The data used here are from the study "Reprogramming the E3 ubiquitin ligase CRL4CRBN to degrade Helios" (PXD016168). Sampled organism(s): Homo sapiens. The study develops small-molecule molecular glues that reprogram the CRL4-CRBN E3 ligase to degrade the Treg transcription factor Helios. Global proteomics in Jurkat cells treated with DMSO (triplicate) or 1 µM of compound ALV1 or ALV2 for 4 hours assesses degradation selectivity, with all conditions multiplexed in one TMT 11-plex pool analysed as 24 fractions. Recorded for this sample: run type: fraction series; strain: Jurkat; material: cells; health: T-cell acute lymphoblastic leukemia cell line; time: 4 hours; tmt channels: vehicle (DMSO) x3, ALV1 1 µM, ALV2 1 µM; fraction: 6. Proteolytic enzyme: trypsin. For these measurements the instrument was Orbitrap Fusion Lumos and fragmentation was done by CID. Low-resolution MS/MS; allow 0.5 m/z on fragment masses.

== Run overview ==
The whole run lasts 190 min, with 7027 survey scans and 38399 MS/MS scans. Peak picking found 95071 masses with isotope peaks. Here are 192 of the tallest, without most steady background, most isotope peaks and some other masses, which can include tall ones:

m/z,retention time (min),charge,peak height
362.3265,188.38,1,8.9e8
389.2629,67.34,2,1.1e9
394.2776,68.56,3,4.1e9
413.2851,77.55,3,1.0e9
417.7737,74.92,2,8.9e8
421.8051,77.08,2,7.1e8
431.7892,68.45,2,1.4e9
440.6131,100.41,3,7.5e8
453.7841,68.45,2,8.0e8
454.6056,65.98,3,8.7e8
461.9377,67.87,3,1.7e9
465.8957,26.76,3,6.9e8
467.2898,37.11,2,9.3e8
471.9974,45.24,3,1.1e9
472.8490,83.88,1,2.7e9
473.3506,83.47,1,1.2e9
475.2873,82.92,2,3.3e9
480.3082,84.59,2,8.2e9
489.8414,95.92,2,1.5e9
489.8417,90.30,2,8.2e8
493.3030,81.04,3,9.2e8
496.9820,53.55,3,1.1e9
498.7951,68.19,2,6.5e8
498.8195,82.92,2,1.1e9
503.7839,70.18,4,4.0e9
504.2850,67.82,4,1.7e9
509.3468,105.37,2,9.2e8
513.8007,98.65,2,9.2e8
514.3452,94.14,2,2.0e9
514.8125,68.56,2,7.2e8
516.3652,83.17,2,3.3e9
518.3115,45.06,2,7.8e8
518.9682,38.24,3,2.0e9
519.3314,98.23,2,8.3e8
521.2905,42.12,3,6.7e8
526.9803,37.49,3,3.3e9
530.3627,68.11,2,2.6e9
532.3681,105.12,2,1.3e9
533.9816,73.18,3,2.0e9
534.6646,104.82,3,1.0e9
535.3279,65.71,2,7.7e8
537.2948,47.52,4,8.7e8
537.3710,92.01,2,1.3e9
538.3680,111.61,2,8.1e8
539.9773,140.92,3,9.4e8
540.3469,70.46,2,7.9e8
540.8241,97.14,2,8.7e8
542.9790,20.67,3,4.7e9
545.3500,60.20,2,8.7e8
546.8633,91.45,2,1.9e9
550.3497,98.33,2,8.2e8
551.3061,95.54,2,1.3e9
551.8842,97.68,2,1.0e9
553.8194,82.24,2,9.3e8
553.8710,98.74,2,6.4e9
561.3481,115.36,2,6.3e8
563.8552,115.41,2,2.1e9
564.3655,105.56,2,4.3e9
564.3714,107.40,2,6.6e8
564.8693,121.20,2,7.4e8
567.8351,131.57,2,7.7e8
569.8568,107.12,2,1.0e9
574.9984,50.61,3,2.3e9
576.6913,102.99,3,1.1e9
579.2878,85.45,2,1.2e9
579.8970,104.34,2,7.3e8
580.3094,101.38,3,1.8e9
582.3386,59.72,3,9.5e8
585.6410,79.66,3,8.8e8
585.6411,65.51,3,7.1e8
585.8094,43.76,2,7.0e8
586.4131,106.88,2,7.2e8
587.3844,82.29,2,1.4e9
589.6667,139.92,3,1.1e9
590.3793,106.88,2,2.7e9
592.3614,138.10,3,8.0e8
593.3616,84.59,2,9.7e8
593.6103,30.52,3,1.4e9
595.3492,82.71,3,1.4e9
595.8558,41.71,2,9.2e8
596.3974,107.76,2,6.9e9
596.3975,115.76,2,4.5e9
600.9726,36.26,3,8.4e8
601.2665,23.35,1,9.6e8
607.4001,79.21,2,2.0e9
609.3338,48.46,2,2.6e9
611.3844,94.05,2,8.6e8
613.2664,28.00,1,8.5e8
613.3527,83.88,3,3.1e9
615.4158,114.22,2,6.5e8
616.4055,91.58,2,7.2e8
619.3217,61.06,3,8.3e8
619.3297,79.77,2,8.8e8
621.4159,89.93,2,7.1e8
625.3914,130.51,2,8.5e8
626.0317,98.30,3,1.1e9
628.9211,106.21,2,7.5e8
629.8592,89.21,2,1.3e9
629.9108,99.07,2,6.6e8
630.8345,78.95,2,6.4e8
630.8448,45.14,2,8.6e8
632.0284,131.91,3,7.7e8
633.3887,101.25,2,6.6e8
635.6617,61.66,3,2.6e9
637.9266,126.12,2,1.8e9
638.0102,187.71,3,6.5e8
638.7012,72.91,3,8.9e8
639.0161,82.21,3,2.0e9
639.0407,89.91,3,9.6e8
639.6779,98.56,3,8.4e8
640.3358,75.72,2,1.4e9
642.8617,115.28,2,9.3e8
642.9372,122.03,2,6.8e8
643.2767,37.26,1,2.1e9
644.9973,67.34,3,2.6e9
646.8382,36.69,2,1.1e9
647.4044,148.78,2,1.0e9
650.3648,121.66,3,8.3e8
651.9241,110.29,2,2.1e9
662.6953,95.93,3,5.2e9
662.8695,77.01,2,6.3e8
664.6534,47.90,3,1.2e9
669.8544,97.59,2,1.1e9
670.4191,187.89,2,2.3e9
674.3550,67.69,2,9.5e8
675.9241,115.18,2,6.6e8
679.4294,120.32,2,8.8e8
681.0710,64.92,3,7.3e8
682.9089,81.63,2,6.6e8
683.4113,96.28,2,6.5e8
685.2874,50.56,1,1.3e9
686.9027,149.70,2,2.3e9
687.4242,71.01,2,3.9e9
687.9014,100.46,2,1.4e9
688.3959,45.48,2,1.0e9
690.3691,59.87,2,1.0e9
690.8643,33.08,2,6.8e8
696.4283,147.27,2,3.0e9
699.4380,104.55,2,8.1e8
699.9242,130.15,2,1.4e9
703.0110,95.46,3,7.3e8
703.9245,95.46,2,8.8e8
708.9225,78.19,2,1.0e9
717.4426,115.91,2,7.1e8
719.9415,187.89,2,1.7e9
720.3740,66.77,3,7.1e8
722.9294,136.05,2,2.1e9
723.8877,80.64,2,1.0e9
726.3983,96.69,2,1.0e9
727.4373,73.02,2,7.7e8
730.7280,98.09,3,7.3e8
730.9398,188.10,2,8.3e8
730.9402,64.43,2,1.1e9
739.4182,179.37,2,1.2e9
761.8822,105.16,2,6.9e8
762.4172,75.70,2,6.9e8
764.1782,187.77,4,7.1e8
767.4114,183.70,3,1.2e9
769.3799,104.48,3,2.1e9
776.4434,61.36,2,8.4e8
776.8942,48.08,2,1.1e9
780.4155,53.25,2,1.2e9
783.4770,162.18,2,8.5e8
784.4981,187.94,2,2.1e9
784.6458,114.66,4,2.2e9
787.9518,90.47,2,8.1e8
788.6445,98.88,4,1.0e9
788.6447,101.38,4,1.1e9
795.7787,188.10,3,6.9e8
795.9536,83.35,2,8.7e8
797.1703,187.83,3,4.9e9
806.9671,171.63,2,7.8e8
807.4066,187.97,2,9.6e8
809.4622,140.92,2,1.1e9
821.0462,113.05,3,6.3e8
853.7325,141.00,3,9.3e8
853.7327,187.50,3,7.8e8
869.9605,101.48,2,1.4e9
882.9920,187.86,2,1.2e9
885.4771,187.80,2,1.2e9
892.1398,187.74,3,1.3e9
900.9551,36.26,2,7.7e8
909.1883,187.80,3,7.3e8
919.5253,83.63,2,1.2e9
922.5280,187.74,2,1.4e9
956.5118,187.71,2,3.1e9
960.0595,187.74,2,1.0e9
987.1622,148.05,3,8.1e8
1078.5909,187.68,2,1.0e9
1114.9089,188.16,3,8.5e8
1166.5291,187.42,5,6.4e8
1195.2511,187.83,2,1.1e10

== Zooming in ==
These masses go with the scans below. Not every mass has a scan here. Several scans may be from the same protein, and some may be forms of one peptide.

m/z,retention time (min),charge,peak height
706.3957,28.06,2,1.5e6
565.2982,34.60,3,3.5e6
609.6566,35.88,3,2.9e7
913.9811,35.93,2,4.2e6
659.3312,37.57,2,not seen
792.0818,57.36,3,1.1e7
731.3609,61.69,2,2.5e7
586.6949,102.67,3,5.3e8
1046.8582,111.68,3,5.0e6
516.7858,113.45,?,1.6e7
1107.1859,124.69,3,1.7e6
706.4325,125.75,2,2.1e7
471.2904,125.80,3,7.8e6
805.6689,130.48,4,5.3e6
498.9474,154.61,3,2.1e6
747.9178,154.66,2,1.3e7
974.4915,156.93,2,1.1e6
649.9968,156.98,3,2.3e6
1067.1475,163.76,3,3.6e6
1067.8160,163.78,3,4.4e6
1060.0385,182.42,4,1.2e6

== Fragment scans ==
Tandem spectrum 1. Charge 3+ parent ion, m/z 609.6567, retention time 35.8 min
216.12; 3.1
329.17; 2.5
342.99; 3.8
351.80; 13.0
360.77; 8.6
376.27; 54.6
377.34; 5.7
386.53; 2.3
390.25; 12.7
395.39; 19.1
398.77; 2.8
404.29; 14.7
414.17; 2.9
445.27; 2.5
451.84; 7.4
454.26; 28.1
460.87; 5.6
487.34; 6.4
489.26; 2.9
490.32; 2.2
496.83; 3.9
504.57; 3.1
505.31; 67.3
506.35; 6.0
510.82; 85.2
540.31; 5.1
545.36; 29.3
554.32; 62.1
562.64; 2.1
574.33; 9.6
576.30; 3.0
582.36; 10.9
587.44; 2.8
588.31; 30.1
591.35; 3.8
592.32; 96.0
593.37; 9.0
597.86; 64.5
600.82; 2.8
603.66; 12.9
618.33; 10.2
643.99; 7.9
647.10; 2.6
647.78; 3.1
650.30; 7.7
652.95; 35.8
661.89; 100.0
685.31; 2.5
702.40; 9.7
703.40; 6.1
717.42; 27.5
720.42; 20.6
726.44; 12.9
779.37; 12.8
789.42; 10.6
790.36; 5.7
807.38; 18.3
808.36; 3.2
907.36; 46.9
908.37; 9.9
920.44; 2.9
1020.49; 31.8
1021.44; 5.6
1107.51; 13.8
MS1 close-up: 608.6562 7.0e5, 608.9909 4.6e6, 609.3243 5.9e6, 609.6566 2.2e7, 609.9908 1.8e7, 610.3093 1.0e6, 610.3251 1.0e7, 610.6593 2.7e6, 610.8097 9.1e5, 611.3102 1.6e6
Call: (tmt)-EQYEQLSQSEK(tmt)
Match confidence: confident
Source protein: Partitioning defective 3 homolog (PARD3, Q8TEW0)
Peak identities:
376.27 y1
505.31 y2
592.32 y3
720.42 y4
360.77 y4++
807.38 y5
404.29 y5++
920.44 y6
460.87 y6++
650.30 b3
779.37 b4
390.25 b4++
907.36 b5
454.26 b5++
1020.49 b6
510.82 b6++
1107.51 b7
554.32 b7++
618.33 b8++
661.89 b9++
574.33 y3-H2O
702.40 y4-H2O
789.42 y5-H2O
395.39 y5-H2O++
445.27 b5-H2O++
545.36 b7-H2O++
652.95 b9-H2O++
717.42 b10-H2O++
603.66 parent-H2O+++
377.34 y1 13C
506.35 y2 13C
593.37 y3 13C
808.36 y5 13C
908.37 b5 13C
1021.44 b6 13C

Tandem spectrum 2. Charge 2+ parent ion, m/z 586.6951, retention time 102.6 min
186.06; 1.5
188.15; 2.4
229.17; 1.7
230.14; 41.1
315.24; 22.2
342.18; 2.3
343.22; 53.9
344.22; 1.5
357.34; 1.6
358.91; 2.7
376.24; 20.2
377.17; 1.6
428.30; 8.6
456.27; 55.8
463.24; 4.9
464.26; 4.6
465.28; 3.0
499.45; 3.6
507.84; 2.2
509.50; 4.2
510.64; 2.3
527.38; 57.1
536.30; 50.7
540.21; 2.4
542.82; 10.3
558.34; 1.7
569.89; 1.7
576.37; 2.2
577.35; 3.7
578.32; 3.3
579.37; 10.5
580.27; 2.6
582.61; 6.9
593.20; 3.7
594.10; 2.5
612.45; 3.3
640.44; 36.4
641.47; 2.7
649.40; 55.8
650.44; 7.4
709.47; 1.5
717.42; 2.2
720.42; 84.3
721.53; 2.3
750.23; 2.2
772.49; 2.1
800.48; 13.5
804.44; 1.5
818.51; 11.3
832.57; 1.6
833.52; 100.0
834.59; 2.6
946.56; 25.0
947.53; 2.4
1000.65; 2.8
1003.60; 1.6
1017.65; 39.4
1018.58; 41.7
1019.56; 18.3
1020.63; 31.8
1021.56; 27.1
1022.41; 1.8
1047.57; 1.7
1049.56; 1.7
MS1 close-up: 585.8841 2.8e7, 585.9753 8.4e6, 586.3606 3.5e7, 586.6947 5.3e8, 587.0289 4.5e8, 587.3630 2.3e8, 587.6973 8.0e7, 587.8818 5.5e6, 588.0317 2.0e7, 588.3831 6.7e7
Call: unassigned

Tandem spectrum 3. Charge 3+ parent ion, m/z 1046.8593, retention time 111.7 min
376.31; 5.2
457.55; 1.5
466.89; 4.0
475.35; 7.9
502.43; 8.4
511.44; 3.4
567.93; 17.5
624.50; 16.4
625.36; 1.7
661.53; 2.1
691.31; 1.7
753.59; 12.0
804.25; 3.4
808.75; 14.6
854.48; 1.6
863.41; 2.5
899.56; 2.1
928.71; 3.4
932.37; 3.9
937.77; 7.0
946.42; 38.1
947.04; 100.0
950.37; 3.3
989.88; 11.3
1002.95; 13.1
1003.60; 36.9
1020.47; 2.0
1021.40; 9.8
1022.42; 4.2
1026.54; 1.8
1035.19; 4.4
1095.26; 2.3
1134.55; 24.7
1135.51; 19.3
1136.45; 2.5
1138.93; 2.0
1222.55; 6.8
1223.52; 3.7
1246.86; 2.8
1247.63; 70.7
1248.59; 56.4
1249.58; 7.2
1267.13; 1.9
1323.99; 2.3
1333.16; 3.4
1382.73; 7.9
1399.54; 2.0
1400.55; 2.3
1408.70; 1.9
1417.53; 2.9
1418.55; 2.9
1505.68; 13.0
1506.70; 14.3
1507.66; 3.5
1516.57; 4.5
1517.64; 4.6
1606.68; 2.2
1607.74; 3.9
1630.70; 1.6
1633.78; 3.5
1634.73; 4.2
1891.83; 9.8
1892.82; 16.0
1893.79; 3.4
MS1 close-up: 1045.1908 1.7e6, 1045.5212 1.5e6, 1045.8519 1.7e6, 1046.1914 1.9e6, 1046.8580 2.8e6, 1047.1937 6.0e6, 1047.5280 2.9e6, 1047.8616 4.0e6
Call: (tmt)-DSGSDTASAIIPSTTPSVDSDDESVVK(tmt)
Match confidence: confident
Source protein: Rab11 family-interacting protein 1 (RAB11FIP1, Q6WKZ4)
Peak identities:
376.31 y1
475.35 y2
1020.47 y7
1222.55 y9
1408.70 y11
1505.68 y12
753.59 y12++
1606.68 y13
1891.83 y16
946.42 y16++
1002.95 y17++
1095.26 y19++
691.31 b5
863.41 b7
950.37 b8
1021.40 b9
1134.55 b10
567.93 b10++
1247.63 b11
624.50 b11++
1633.78 b15
932.37 b8-H2O
808.75 b15-H2O++ or b15-NH3++
1022.42 b9 13C
1135.51 b10 13C
1223.52 y9 13C
1248.59 b11 13C
1506.70 y12 13C
1634.73 b15 13C

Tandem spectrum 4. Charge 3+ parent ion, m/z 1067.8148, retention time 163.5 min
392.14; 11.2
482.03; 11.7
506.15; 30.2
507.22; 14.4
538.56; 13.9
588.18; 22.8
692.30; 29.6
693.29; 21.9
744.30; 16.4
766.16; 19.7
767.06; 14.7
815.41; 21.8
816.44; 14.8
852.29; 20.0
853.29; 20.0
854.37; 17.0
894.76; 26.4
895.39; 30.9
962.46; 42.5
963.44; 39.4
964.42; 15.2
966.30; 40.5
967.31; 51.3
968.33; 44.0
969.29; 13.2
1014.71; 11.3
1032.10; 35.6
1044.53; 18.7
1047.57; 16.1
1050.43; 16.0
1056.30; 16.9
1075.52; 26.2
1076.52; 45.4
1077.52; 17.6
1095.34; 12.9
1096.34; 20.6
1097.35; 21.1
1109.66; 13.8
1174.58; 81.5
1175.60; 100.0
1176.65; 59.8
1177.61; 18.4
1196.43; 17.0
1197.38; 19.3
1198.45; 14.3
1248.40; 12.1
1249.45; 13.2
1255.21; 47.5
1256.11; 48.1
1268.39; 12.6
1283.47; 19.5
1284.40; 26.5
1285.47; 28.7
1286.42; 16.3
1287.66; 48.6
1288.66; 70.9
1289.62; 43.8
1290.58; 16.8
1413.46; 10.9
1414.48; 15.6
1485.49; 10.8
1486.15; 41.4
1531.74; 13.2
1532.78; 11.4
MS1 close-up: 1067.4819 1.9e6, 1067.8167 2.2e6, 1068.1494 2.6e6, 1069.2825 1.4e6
Call: (tmt)-QAAEDAFLVINEQEESTENC(cam)WNC(cam)GR with an M+2 precursor
Match confidence: likely
Also possible: (tmt)-QAAEDAFLVIN(deam)EQEESTENC(cam)WNC(cam)GR with an M+1 precursor (unlikely); (tmt)-Q(deam)AAEDAFLVINEQEESTENC(cam)WNC(cam)GR with an M+1 precursor (unlikely)
Source protein: Protein CBFA2T2 (CBFA2T2, O43439)
Peak identities for the first candidate:
392.14 y3
506.15 y4
692.30 y5
852.29 y6
966.30 y7
1095.34 y8
1196.43 y9
1283.47 y10
744.30 b5
815.41 b6
962.46 b7
1075.52 b8
1287.66 b10
766.16 b12++
1047.57 a8
1174.58 b9 or b19++
816.44 b6 13C

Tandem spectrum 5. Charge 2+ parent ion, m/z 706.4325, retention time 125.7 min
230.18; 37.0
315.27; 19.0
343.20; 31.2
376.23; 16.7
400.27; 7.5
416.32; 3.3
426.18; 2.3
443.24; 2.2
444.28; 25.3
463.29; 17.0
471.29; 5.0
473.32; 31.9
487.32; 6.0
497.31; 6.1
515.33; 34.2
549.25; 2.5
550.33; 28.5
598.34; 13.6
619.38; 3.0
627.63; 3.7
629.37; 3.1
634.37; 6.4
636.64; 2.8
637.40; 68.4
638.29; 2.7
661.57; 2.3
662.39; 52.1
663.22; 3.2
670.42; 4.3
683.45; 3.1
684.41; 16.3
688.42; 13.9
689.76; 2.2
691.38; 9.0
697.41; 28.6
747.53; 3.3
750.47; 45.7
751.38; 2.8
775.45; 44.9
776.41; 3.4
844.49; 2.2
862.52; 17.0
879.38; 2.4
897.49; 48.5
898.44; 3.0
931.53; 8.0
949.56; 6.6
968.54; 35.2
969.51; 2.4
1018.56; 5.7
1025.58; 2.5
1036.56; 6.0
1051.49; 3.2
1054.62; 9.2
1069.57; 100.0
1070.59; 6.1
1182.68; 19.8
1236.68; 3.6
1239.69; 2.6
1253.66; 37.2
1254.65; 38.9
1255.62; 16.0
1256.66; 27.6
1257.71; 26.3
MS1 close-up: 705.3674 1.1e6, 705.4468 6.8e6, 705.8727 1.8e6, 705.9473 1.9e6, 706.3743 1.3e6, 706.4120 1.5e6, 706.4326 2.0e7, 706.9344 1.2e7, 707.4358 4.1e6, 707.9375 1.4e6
Call: (tmt)-ITAFLSSSK(tmt)
Match confidence: confident
Source protein: Unhealthy ribosome biogenesis protein 2 homolog (URB2, Q14146)
Peak identities:
376.23 y1
463.29 y2
550.33 y3
637.40 y4
750.47 y5
897.49 y6
968.54 y7
1069.57 y8
343.20 b1
444.28 b2
515.33 b3
662.39 b4
775.45 b5
862.52 b6
949.56 b7
1036.56 b8
619.38 y4-H2O
1051.49 y8-H2O
426.18 b2-H2O
497.31 b3-H2O
844.49 b6-H2O
931.53 b7-H2O
1018.56 b8-H2O
315.27 a1
416.32 a2
487.32 a3
634.37 a4
747.53 a5
697.41 parent-H2O++
638.29 y4 13C
663.22 b4 13C
751.38 y5 13C
776.41 b5 13C
898.44 y6 13C
969.51 y7 13C
1070.59 y8 13C

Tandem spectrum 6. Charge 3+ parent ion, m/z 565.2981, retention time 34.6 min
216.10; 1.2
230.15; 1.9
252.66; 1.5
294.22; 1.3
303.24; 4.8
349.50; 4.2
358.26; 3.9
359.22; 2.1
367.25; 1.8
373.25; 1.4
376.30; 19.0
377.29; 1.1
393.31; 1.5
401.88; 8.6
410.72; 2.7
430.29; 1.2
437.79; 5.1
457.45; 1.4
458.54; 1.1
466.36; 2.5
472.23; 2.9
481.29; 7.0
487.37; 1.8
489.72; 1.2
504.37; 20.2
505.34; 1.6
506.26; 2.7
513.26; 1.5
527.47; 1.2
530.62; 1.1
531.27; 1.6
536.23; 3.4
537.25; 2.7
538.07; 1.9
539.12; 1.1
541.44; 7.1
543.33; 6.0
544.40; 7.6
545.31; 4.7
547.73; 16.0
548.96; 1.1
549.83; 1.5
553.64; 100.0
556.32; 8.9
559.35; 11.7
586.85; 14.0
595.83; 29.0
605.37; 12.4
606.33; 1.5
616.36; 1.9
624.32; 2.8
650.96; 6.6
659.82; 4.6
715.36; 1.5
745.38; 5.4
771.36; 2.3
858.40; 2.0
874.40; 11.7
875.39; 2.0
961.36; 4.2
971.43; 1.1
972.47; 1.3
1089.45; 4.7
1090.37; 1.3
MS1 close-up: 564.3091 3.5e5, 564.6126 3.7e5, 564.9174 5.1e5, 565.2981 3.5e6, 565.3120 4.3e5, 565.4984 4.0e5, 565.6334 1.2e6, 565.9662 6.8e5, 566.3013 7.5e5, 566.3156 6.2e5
Call: (tmt)-AEWEESQTQK(tmt)
Match confidence: confident
Source protein: Centrosomal protein of 295 kDa (CEP295, Q9C0D2)
Peak identities:
376.30 y1
504.37 y2
605.37 y3
303.24 y3++
410.72 y5++
745.38 b4
874.40 b5
437.79 b5++
961.36 b6
481.29 b6++
1089.45 b7
595.83 b8++
659.82 b9++
358.26 y1-H2O
401.88 y5-H2O++
466.36 y6-H2O++
472.23 b6-H2O++
536.23 b7-H2O++
586.85 b8-H2O++
650.96 b9-H2O++
559.35 parent-H2O+++
377.29 y1 13C
505.34 y2 13C
606.33 y3 13C
875.39 b5 13C
1090.37 b7 13C

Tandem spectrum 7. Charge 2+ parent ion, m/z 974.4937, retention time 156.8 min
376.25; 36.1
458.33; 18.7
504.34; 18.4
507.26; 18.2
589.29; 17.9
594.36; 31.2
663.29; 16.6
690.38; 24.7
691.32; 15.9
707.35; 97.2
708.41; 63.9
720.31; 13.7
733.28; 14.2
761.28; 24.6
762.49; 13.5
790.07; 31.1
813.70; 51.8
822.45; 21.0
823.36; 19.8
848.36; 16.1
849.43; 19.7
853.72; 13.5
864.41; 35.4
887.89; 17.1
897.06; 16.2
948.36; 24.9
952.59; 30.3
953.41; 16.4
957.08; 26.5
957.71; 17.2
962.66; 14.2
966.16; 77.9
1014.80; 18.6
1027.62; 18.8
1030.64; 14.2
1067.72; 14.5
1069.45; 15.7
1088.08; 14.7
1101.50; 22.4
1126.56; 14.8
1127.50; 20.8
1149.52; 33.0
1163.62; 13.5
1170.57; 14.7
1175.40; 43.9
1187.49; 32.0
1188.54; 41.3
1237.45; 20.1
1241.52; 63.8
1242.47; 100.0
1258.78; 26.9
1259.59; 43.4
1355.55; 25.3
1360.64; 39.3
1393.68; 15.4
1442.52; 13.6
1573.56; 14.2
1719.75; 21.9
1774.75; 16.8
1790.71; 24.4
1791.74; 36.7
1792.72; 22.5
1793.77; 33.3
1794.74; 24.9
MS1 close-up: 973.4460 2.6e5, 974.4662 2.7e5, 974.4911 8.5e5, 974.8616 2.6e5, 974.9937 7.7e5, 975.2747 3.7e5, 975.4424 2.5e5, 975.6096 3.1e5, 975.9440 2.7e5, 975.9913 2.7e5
Call: (tmt)-NNMTASMFDLSMK(tmt)
Match confidence: confident
Source protein: Rab11 family-interacting protein 1 (RAB11FIP1, Q6WKZ4) (or a close relative)
Peak identities:
376.25 y1
507.26 y2
594.36 y3
707.35 y4
822.45 y5
1187.49 y8
1258.78 y9
458.33 b2
589.29 b3
690.38 b4
761.28 b5
848.36 b6
1126.56 b8
1241.52 b9
1170.57 y8-NH3
733.28 a5

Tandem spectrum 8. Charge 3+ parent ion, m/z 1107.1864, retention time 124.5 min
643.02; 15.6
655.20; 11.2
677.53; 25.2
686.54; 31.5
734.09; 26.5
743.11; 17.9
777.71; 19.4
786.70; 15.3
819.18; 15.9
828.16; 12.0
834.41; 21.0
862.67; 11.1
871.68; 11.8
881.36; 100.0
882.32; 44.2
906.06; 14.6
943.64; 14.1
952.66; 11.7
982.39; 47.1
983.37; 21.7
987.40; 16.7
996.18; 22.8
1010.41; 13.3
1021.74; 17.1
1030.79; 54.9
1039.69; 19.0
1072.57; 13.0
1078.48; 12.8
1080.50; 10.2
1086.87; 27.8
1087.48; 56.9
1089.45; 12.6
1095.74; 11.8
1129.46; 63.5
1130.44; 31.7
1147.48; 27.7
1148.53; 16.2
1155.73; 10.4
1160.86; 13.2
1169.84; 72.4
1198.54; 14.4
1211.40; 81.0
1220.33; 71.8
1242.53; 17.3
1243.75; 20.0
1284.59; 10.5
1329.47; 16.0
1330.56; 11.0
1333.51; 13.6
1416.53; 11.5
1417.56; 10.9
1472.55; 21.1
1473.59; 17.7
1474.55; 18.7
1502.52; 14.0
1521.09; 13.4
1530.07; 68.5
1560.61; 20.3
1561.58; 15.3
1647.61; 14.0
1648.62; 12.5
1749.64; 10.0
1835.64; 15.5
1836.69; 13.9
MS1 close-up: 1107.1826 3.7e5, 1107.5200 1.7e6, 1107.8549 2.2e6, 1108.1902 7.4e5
Call: (tmt)-SPVSFSPTDHSLSTSSGSSIFTPEYDDSR
Match confidence: confident
Source protein: Mitogen-activated protein kinase kinase kinase 2 (MAP3K2, Q9Y2U5)
Peak identities:
655.20 y5
881.36 y7
982.39 y8
1129.46 y9
1242.53 y10
1329.47 y11
1416.53 y12
1473.59 y13
1560.61 y14
1647.61 y15
1835.64 y17
1087.48 y20++
1243.75 y23++
1502.52 y28++
834.41 b6
1147.48 b9
1284.59 b10
643.02 b10++
686.54 b11++
743.11 b12++
952.66 b17++
996.18 b18++
1039.69 b19++
1169.84 b21++
1220.33 b22++
1530.07 b27++
943.64 b17-H2O++
882.32 y7 13C
983.37 y8 13C
1130.44 y9 13C
1148.53 b9 13C
1330.56 y11 13C
1417.56 y12 13C
1474.55 y13 13C
1561.58 y14 13C
1648.62 y15 13C
1836.69 y17 13C

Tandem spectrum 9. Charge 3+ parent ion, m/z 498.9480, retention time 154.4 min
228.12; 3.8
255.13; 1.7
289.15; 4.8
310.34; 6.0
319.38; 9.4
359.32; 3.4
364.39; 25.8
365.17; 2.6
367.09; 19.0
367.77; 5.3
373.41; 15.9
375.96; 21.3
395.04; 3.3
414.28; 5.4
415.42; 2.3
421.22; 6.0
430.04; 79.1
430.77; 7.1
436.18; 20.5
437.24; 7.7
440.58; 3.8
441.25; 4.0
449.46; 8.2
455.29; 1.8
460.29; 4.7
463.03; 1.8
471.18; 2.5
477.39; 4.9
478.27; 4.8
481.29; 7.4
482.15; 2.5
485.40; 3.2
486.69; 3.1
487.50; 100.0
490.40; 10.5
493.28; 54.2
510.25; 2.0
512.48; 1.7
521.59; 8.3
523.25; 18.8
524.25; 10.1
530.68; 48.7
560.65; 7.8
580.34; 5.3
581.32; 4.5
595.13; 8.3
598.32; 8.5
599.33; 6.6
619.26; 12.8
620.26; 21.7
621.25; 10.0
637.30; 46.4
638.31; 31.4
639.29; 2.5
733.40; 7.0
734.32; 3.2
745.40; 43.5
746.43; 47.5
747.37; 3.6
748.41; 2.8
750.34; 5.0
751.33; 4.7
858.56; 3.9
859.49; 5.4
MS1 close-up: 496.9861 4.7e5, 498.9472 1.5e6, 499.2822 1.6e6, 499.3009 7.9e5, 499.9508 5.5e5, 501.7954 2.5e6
Call: (tmt)-AIPSFLNSFNR
Match confidence: confident
Source protein: Unhealthy ribosome biogenesis protein 2 homolog (URB2, Q14146)
Peak identities:
289.15 y2
436.18 y3
523.25 y4
637.30 y5
319.38 y5++
750.34 y6
375.96 y6++
449.46 y7++
414.28 b2
598.32 b4
745.40 b5
373.41 b5++
858.56 b6
430.04 b6++
530.68 b8++
619.26 y5-H2O
620.26 y5-NH3
580.34 b4-H2O
364.39 b5-H2O++
437.24 y3 13C
621.25 y5-NH3 13C

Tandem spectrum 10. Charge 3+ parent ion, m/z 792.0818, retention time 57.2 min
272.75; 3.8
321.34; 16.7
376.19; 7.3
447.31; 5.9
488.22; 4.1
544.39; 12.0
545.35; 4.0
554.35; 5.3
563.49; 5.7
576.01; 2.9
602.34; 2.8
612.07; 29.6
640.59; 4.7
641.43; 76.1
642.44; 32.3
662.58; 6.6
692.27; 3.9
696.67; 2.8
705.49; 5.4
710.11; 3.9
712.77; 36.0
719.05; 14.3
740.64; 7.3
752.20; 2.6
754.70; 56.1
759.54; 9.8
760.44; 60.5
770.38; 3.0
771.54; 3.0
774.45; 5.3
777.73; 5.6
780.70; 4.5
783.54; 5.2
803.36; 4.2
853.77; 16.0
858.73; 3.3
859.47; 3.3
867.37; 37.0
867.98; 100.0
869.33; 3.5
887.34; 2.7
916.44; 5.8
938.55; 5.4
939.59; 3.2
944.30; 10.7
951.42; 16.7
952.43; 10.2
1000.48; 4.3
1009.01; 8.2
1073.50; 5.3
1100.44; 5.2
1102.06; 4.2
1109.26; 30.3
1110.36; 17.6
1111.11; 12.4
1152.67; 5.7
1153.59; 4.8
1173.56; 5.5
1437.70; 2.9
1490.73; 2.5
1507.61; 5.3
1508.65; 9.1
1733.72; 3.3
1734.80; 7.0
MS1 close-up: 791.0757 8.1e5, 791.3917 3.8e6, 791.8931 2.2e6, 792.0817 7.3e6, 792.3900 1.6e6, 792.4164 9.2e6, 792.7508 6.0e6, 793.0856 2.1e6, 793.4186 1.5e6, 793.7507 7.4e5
Call: (tmt)-EENSFDRDTIAPEPPAK(tmt)
Match confidence: confident
Source protein: Protein CBFA2T2 (CBFA2T2, O43439)
Peak identities:
376.19 y1
447.31 y2
544.39 y3
272.75 y3++
641.43 y4
321.34 y4++
770.38 y5
938.55 y7
1152.67 y9
712.77 y11++
944.30 y15++
1009.01 y16++
488.22 b2
602.34 b3
951.42 b6
554.35 b7++
612.07 b8++
662.58 b9++
719.05 b10++
1507.61 b11
754.70 b11++
1733.72 b13
1490.73 b11-NH3
867.37 y6 or b13++
545.35 y3 13C
642.44 y4 13C
939.59 y7 13C
952.43 b6 13C
1153.59 y9 13C

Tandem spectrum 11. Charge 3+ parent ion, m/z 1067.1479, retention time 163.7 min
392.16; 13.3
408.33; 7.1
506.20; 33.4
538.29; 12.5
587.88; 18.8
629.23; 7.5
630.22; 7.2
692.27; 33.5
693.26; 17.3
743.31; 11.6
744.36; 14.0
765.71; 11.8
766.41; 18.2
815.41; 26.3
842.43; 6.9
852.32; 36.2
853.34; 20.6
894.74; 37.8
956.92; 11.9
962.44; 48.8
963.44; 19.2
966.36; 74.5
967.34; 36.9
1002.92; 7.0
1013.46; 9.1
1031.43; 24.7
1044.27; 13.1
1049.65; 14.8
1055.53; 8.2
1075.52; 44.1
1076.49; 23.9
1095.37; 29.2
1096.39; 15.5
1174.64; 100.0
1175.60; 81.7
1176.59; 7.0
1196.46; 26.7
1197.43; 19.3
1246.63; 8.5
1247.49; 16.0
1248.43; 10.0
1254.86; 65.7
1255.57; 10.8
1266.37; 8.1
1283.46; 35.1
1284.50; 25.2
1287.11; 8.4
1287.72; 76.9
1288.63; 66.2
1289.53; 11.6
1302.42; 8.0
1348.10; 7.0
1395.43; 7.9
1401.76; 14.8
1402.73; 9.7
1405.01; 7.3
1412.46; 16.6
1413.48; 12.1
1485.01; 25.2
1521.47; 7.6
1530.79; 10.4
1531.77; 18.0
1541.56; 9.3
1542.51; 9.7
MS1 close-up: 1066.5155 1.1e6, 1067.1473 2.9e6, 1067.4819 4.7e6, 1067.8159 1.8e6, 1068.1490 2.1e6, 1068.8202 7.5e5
Call: (tmt)-QAAEDAFLVINEQEESTENC(cam)WNC(cam)GR
Match confidence: confident
Source protein: Protein CBFA2T2 (CBFA2T2, O43439)
Peak identities:
392.16 y3
506.20 y4
692.27 y5
852.32 y6
966.36 y7
1095.37 y8
1196.46 y9
1283.46 y10
1412.46 y11
1541.56 y12
956.92 y15++
1013.46 y16++
629.23 b4
744.36 b5
815.41 b6
408.33 b6++
962.44 b7
1075.52 b8
538.29 b8++
587.88 b9++
1287.72 b10
1401.76 b11
1530.79 b12
894.74 b14++
1002.92 b16++
1254.86 b20++
1348.10 b21++
1405.01 b22++
1485.01 b23++
1266.37 y10-NH3
1174.64 b9 or b19++
693.26 y5 13C
853.34 y6 13C
963.44 b7 13C
967.34 y7 13C
1076.49 b8 13C
1096.39 y8 13C
1197.43 y9 13C
1284.50 y10 13C
1288.63 b10 13C
1402.73 b11 13C
1413.48 y11 13C
1542.51 y12 13C

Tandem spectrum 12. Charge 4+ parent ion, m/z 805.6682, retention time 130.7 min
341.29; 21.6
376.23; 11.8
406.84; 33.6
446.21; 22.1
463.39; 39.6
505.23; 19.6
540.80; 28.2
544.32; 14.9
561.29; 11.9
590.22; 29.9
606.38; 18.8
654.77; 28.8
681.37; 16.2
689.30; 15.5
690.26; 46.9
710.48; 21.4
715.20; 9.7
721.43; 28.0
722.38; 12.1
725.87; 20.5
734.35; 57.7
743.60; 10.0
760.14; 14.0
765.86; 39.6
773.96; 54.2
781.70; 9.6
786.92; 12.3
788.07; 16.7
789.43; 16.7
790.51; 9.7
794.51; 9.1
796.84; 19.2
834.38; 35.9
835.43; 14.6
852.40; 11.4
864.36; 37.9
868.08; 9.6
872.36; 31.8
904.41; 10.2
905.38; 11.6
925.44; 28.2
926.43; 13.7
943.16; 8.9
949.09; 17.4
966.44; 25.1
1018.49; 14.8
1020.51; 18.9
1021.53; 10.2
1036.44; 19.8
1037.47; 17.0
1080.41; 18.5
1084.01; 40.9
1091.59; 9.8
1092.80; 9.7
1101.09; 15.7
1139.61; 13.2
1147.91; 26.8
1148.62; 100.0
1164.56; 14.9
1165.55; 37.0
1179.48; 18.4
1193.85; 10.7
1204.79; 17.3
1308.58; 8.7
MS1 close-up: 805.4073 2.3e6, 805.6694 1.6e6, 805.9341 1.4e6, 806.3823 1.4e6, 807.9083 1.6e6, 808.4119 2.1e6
Call: (tmt)-VSQHMLPLQDNLEEHQAWLDTEK(tmt)
Match confidence: confident
Source protein: Centrosomal protein of 295 kDa (CEP295, Q9C0D2)
Peak identities:
376.23 y1
505.23 y2
606.38 y3
721.43 y4
834.38 y5
1020.51 y6
1091.59 y7
743.60 y10++
864.36 y12++
1147.91 y17++
765.86 y17+++
1204.79 y18++
544.32 b3
681.37 b4
341.29 b4++
406.84 b5++
925.44 b6
463.39 b6++
868.08 b13++
734.35 b17+++
1193.85 b18++
872.36 b20+++
722.38 y4 13C
835.43 y5 13C
926.43 b6 13C
1021.53 y6 13C

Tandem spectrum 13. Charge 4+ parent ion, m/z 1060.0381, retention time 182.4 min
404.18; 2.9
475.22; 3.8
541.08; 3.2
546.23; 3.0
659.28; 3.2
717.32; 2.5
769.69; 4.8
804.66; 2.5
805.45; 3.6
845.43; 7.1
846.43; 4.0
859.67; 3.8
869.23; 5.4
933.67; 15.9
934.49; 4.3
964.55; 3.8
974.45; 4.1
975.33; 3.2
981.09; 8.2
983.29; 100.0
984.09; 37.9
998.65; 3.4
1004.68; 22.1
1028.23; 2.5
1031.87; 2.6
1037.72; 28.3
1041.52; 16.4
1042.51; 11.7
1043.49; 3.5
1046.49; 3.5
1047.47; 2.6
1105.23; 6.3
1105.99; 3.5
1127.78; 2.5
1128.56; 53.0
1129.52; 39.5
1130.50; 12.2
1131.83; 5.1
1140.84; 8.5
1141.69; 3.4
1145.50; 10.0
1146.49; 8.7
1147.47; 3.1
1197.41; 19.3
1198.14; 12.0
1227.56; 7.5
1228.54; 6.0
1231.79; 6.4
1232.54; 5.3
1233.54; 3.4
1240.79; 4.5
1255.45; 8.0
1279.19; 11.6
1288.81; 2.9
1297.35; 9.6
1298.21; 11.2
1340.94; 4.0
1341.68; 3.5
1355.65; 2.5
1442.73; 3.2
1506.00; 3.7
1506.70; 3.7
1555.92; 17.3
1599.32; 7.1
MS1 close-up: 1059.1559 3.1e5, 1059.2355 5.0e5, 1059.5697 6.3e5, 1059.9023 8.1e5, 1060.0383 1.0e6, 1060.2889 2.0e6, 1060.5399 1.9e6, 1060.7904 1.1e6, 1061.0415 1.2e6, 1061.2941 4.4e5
Call: (tmt)-K(tmt)QDYSPSSGEAQEVPFALSLSSDGAVSPVGELAAGGDR
Match confidence: confident
Source protein: Rab11 family-interacting protein 1 (RAB11FIP1, Q6WKZ4)
Peak identities:
404.18 y4
475.22 y5
546.23 y6
659.28 y7
845.43 y9
1041.52 y11
1128.56 y12
1227.56 y13
1355.65 y15
933.67 b13++
983.29 b14++
1105.23 b16++
1140.84 b17++
1197.41 b18++
1240.79 b19++
1297.35 b20++
1341.68 y28-H2O++
846.43 y9 13C
1042.51 y11 13C
1129.52 y12 13C
1228.54 y13 13C

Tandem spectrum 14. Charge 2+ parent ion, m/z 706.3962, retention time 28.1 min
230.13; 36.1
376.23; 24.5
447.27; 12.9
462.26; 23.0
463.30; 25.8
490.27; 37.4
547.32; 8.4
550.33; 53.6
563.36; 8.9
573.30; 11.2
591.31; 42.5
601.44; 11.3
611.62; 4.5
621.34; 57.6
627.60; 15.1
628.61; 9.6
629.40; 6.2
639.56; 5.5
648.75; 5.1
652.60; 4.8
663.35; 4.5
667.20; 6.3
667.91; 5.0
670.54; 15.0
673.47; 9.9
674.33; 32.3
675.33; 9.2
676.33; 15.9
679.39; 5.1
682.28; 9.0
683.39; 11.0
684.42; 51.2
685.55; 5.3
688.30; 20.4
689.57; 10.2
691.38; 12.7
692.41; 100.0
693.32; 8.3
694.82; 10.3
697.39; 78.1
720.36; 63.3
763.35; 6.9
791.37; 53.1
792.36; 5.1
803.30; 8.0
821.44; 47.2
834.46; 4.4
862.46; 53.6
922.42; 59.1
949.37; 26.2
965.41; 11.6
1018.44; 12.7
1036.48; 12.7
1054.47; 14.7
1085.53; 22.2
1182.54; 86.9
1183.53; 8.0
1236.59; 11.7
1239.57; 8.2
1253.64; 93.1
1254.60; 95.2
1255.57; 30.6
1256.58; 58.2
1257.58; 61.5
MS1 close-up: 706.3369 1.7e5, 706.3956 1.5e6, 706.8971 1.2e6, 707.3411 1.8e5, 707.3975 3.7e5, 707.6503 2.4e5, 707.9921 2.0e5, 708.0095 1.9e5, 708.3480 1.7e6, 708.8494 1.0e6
Call: (tmt)-PYTEAASSK(tmt)
Match confidence: confident
Source protein: Unhealthy ribosome biogenesis protein 2 homolog (URB2, Q14146)
Peak identities:
376.23 y1
463.30 y2
550.33 y3
621.34 y4
692.41 y5
821.44 y6
922.42 y7
1085.53 y8
490.27 b2
591.31 b3
720.36 b4
791.37 b5
862.46 b6
949.37 b7
1036.48 b8
803.30 y6-H2O
573.30 b3-H2O
1018.44 b8-H2O
462.26 a2
563.36 a3
763.35 a5
834.46 a6
697.39 parent-H2O++
693.32 y5 13C
792.36 b5 13C

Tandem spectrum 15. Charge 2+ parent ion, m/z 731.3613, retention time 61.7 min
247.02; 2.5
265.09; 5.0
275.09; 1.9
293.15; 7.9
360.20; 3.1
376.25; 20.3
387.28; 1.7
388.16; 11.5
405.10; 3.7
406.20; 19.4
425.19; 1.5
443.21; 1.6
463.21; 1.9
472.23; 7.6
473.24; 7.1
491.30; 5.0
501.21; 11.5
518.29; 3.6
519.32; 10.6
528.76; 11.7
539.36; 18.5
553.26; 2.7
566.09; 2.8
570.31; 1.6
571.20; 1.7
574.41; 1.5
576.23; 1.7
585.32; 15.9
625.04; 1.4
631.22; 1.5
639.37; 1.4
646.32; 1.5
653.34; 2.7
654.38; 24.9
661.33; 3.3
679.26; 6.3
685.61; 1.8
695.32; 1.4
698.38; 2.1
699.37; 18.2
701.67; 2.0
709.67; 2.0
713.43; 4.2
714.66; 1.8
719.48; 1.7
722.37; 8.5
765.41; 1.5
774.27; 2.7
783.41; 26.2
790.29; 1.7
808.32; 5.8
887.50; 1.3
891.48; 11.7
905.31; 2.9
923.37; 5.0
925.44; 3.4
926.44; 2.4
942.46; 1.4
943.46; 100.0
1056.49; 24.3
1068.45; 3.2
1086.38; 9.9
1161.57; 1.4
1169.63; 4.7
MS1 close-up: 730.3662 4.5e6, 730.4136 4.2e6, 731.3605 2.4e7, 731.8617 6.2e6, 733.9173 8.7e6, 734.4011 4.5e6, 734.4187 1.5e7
Call: EYLIC(cam)EDYK(tmt)
Match confidence: confident
Source protein: Mitotic checkpoint serine/threonine-protein kinase BUB1 beta (BUB1B, O60566)
Peak identities:
376.25 y1
539.36 y2
654.38 y3
783.41 y4
943.46 y5
472.23 y5++
1056.49 y6
528.76 y6++
1169.63 y7
585.32 y7++
293.15 b2
406.20 b3
519.32 b4
679.26 b5
808.32 b6
923.37 b7
1086.38 b8
925.44 y5-H2O
388.16 b3-H2O
501.21 b4-H2O
661.33 b5-H2O
905.31 b7-H2O
1068.45 b8-H2O
265.09 a2
491.30 a4
722.37 parent-H2O++

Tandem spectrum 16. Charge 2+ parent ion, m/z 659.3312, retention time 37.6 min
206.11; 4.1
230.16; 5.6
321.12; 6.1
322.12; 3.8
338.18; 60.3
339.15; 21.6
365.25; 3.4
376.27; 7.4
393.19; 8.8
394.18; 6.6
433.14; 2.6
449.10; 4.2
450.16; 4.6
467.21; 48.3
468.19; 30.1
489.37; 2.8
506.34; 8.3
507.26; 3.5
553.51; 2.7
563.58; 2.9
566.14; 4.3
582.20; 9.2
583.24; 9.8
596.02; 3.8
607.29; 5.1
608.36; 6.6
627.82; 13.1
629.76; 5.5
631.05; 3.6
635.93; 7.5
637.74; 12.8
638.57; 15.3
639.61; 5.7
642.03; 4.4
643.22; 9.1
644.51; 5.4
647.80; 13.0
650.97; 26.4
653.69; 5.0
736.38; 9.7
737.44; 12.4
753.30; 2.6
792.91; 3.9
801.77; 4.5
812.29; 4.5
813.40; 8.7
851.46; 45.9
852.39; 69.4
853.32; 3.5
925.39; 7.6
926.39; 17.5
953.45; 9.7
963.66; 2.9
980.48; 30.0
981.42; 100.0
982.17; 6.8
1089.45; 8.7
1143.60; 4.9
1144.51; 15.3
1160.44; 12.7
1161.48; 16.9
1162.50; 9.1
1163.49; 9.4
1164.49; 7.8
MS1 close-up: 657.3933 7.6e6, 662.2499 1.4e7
Call: (tmt)-YLTEDEYR
Match confidence: confident
Source protein: Nuclear envelope integral membrane protein 2 (NEMP2, A6NFY4)
Peak identities:
338.18 y2
467.21 y3
582.20 y4
812.29 y6
925.39 y7
393.19 b1
506.34 b2
607.29 b3
736.38 b4
851.46 b5
980.48 b6
1143.60 b7
321.12 y2-NH3
450.16 y3-NH3
365.25 a1
507.26 b2 13C

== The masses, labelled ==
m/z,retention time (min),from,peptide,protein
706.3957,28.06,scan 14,(tmt)-PYTEAASSK(tmt),URB2
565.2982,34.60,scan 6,(tmt)-AEWEESQTQK(tmt),CEP295
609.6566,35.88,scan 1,(tmt)-EQYEQLSQSEK(tmt),PARD3
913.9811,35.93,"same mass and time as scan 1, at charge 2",(tmt)-EQYEQLSQSEK(tmt),PARD3
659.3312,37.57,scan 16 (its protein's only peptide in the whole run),(tmt)-YLTEDEYR,NEMP2 (rests on one peptide)
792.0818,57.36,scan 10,(tmt)-EENSFDRDTIAPEPPAK(tmt),CBFA2T2
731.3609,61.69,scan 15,EYLIC(cam)EDYK(tmt),BUB1B
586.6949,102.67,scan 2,unlabelled,-
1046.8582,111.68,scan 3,(tmt)-DSGSDTASAIIPSTTPSVDSDDESVVK(tmt),RAB11FIP1
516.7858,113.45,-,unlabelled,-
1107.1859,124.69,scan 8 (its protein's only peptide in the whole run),(tmt)-SPVSFSPTDHSLSTSSGSSIFTPEYDDSR,MAP3K2 (rests on one peptide)
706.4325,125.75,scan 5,(tmt)-ITAFLSSSK(tmt),URB2
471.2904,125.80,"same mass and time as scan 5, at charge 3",(tmt)-ITAFLSSSK(tmt),URB2
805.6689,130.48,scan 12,(tmt)-VSQHMLPLQDNLEEHQAWLDTEK(tmt),CEP295
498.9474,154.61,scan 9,(tmt)-AIPSFLNSFNR,URB2
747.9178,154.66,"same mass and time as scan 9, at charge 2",(tmt)-AIPSFLNSFNR,URB2
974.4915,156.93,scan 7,(tmt)-NNMTASMFDLSMK(tmt),RAB11FIP1 (or a close relative)
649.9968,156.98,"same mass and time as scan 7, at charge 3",(tmt)-NNMTASMFDLSMK(tmt),RAB11FIP1 (or a close relative)
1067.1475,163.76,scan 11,(tmt)-QAAEDAFLVINEQEESTENC(cam)WNC(cam)GR,CBFA2T2
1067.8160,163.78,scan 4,(tmt)-QAAEDAFLVINEQEESTENC(cam)WNC(cam)GR with an M+2 precursor (uncertain),CBFA2T2
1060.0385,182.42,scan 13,(tmt)-K(tmt)QDYSPSSGEAQEVPFALSLSSDGAVSPVGELAAGGDR,RAB11FIP1

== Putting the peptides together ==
- Scans 3, 7 and 13: 3 peptides of Rab11 family-interacting protein 1 (RAB11FIP1, Q6WKZ4). These scans cover residues 151-163, 183-209 and 713-750 of its 1283 residues. 1 of the peptides could also come from a close relative.
- Scans 4, 10 and 11: 2 peptides of Protein CBFA2T2 (CBFA2T2, O43439). These scans cover residues 242-258 and 488-512 of its 604 residues.
- Scans 5, 9 and 14: 3 peptides of Unhealthy ribosome biogenesis protein 2 homolog (URB2, Q14146). These scans cover residues 1026-1043 and 1388-1398 of its 1524 residues.
- Scans 6 and 12: 2 peptides of Centrosomal protein of 295 kDa (CEP295, Q9C0D2). These scans cover residues 69-78 and 1246-1268 of its 2601 residues.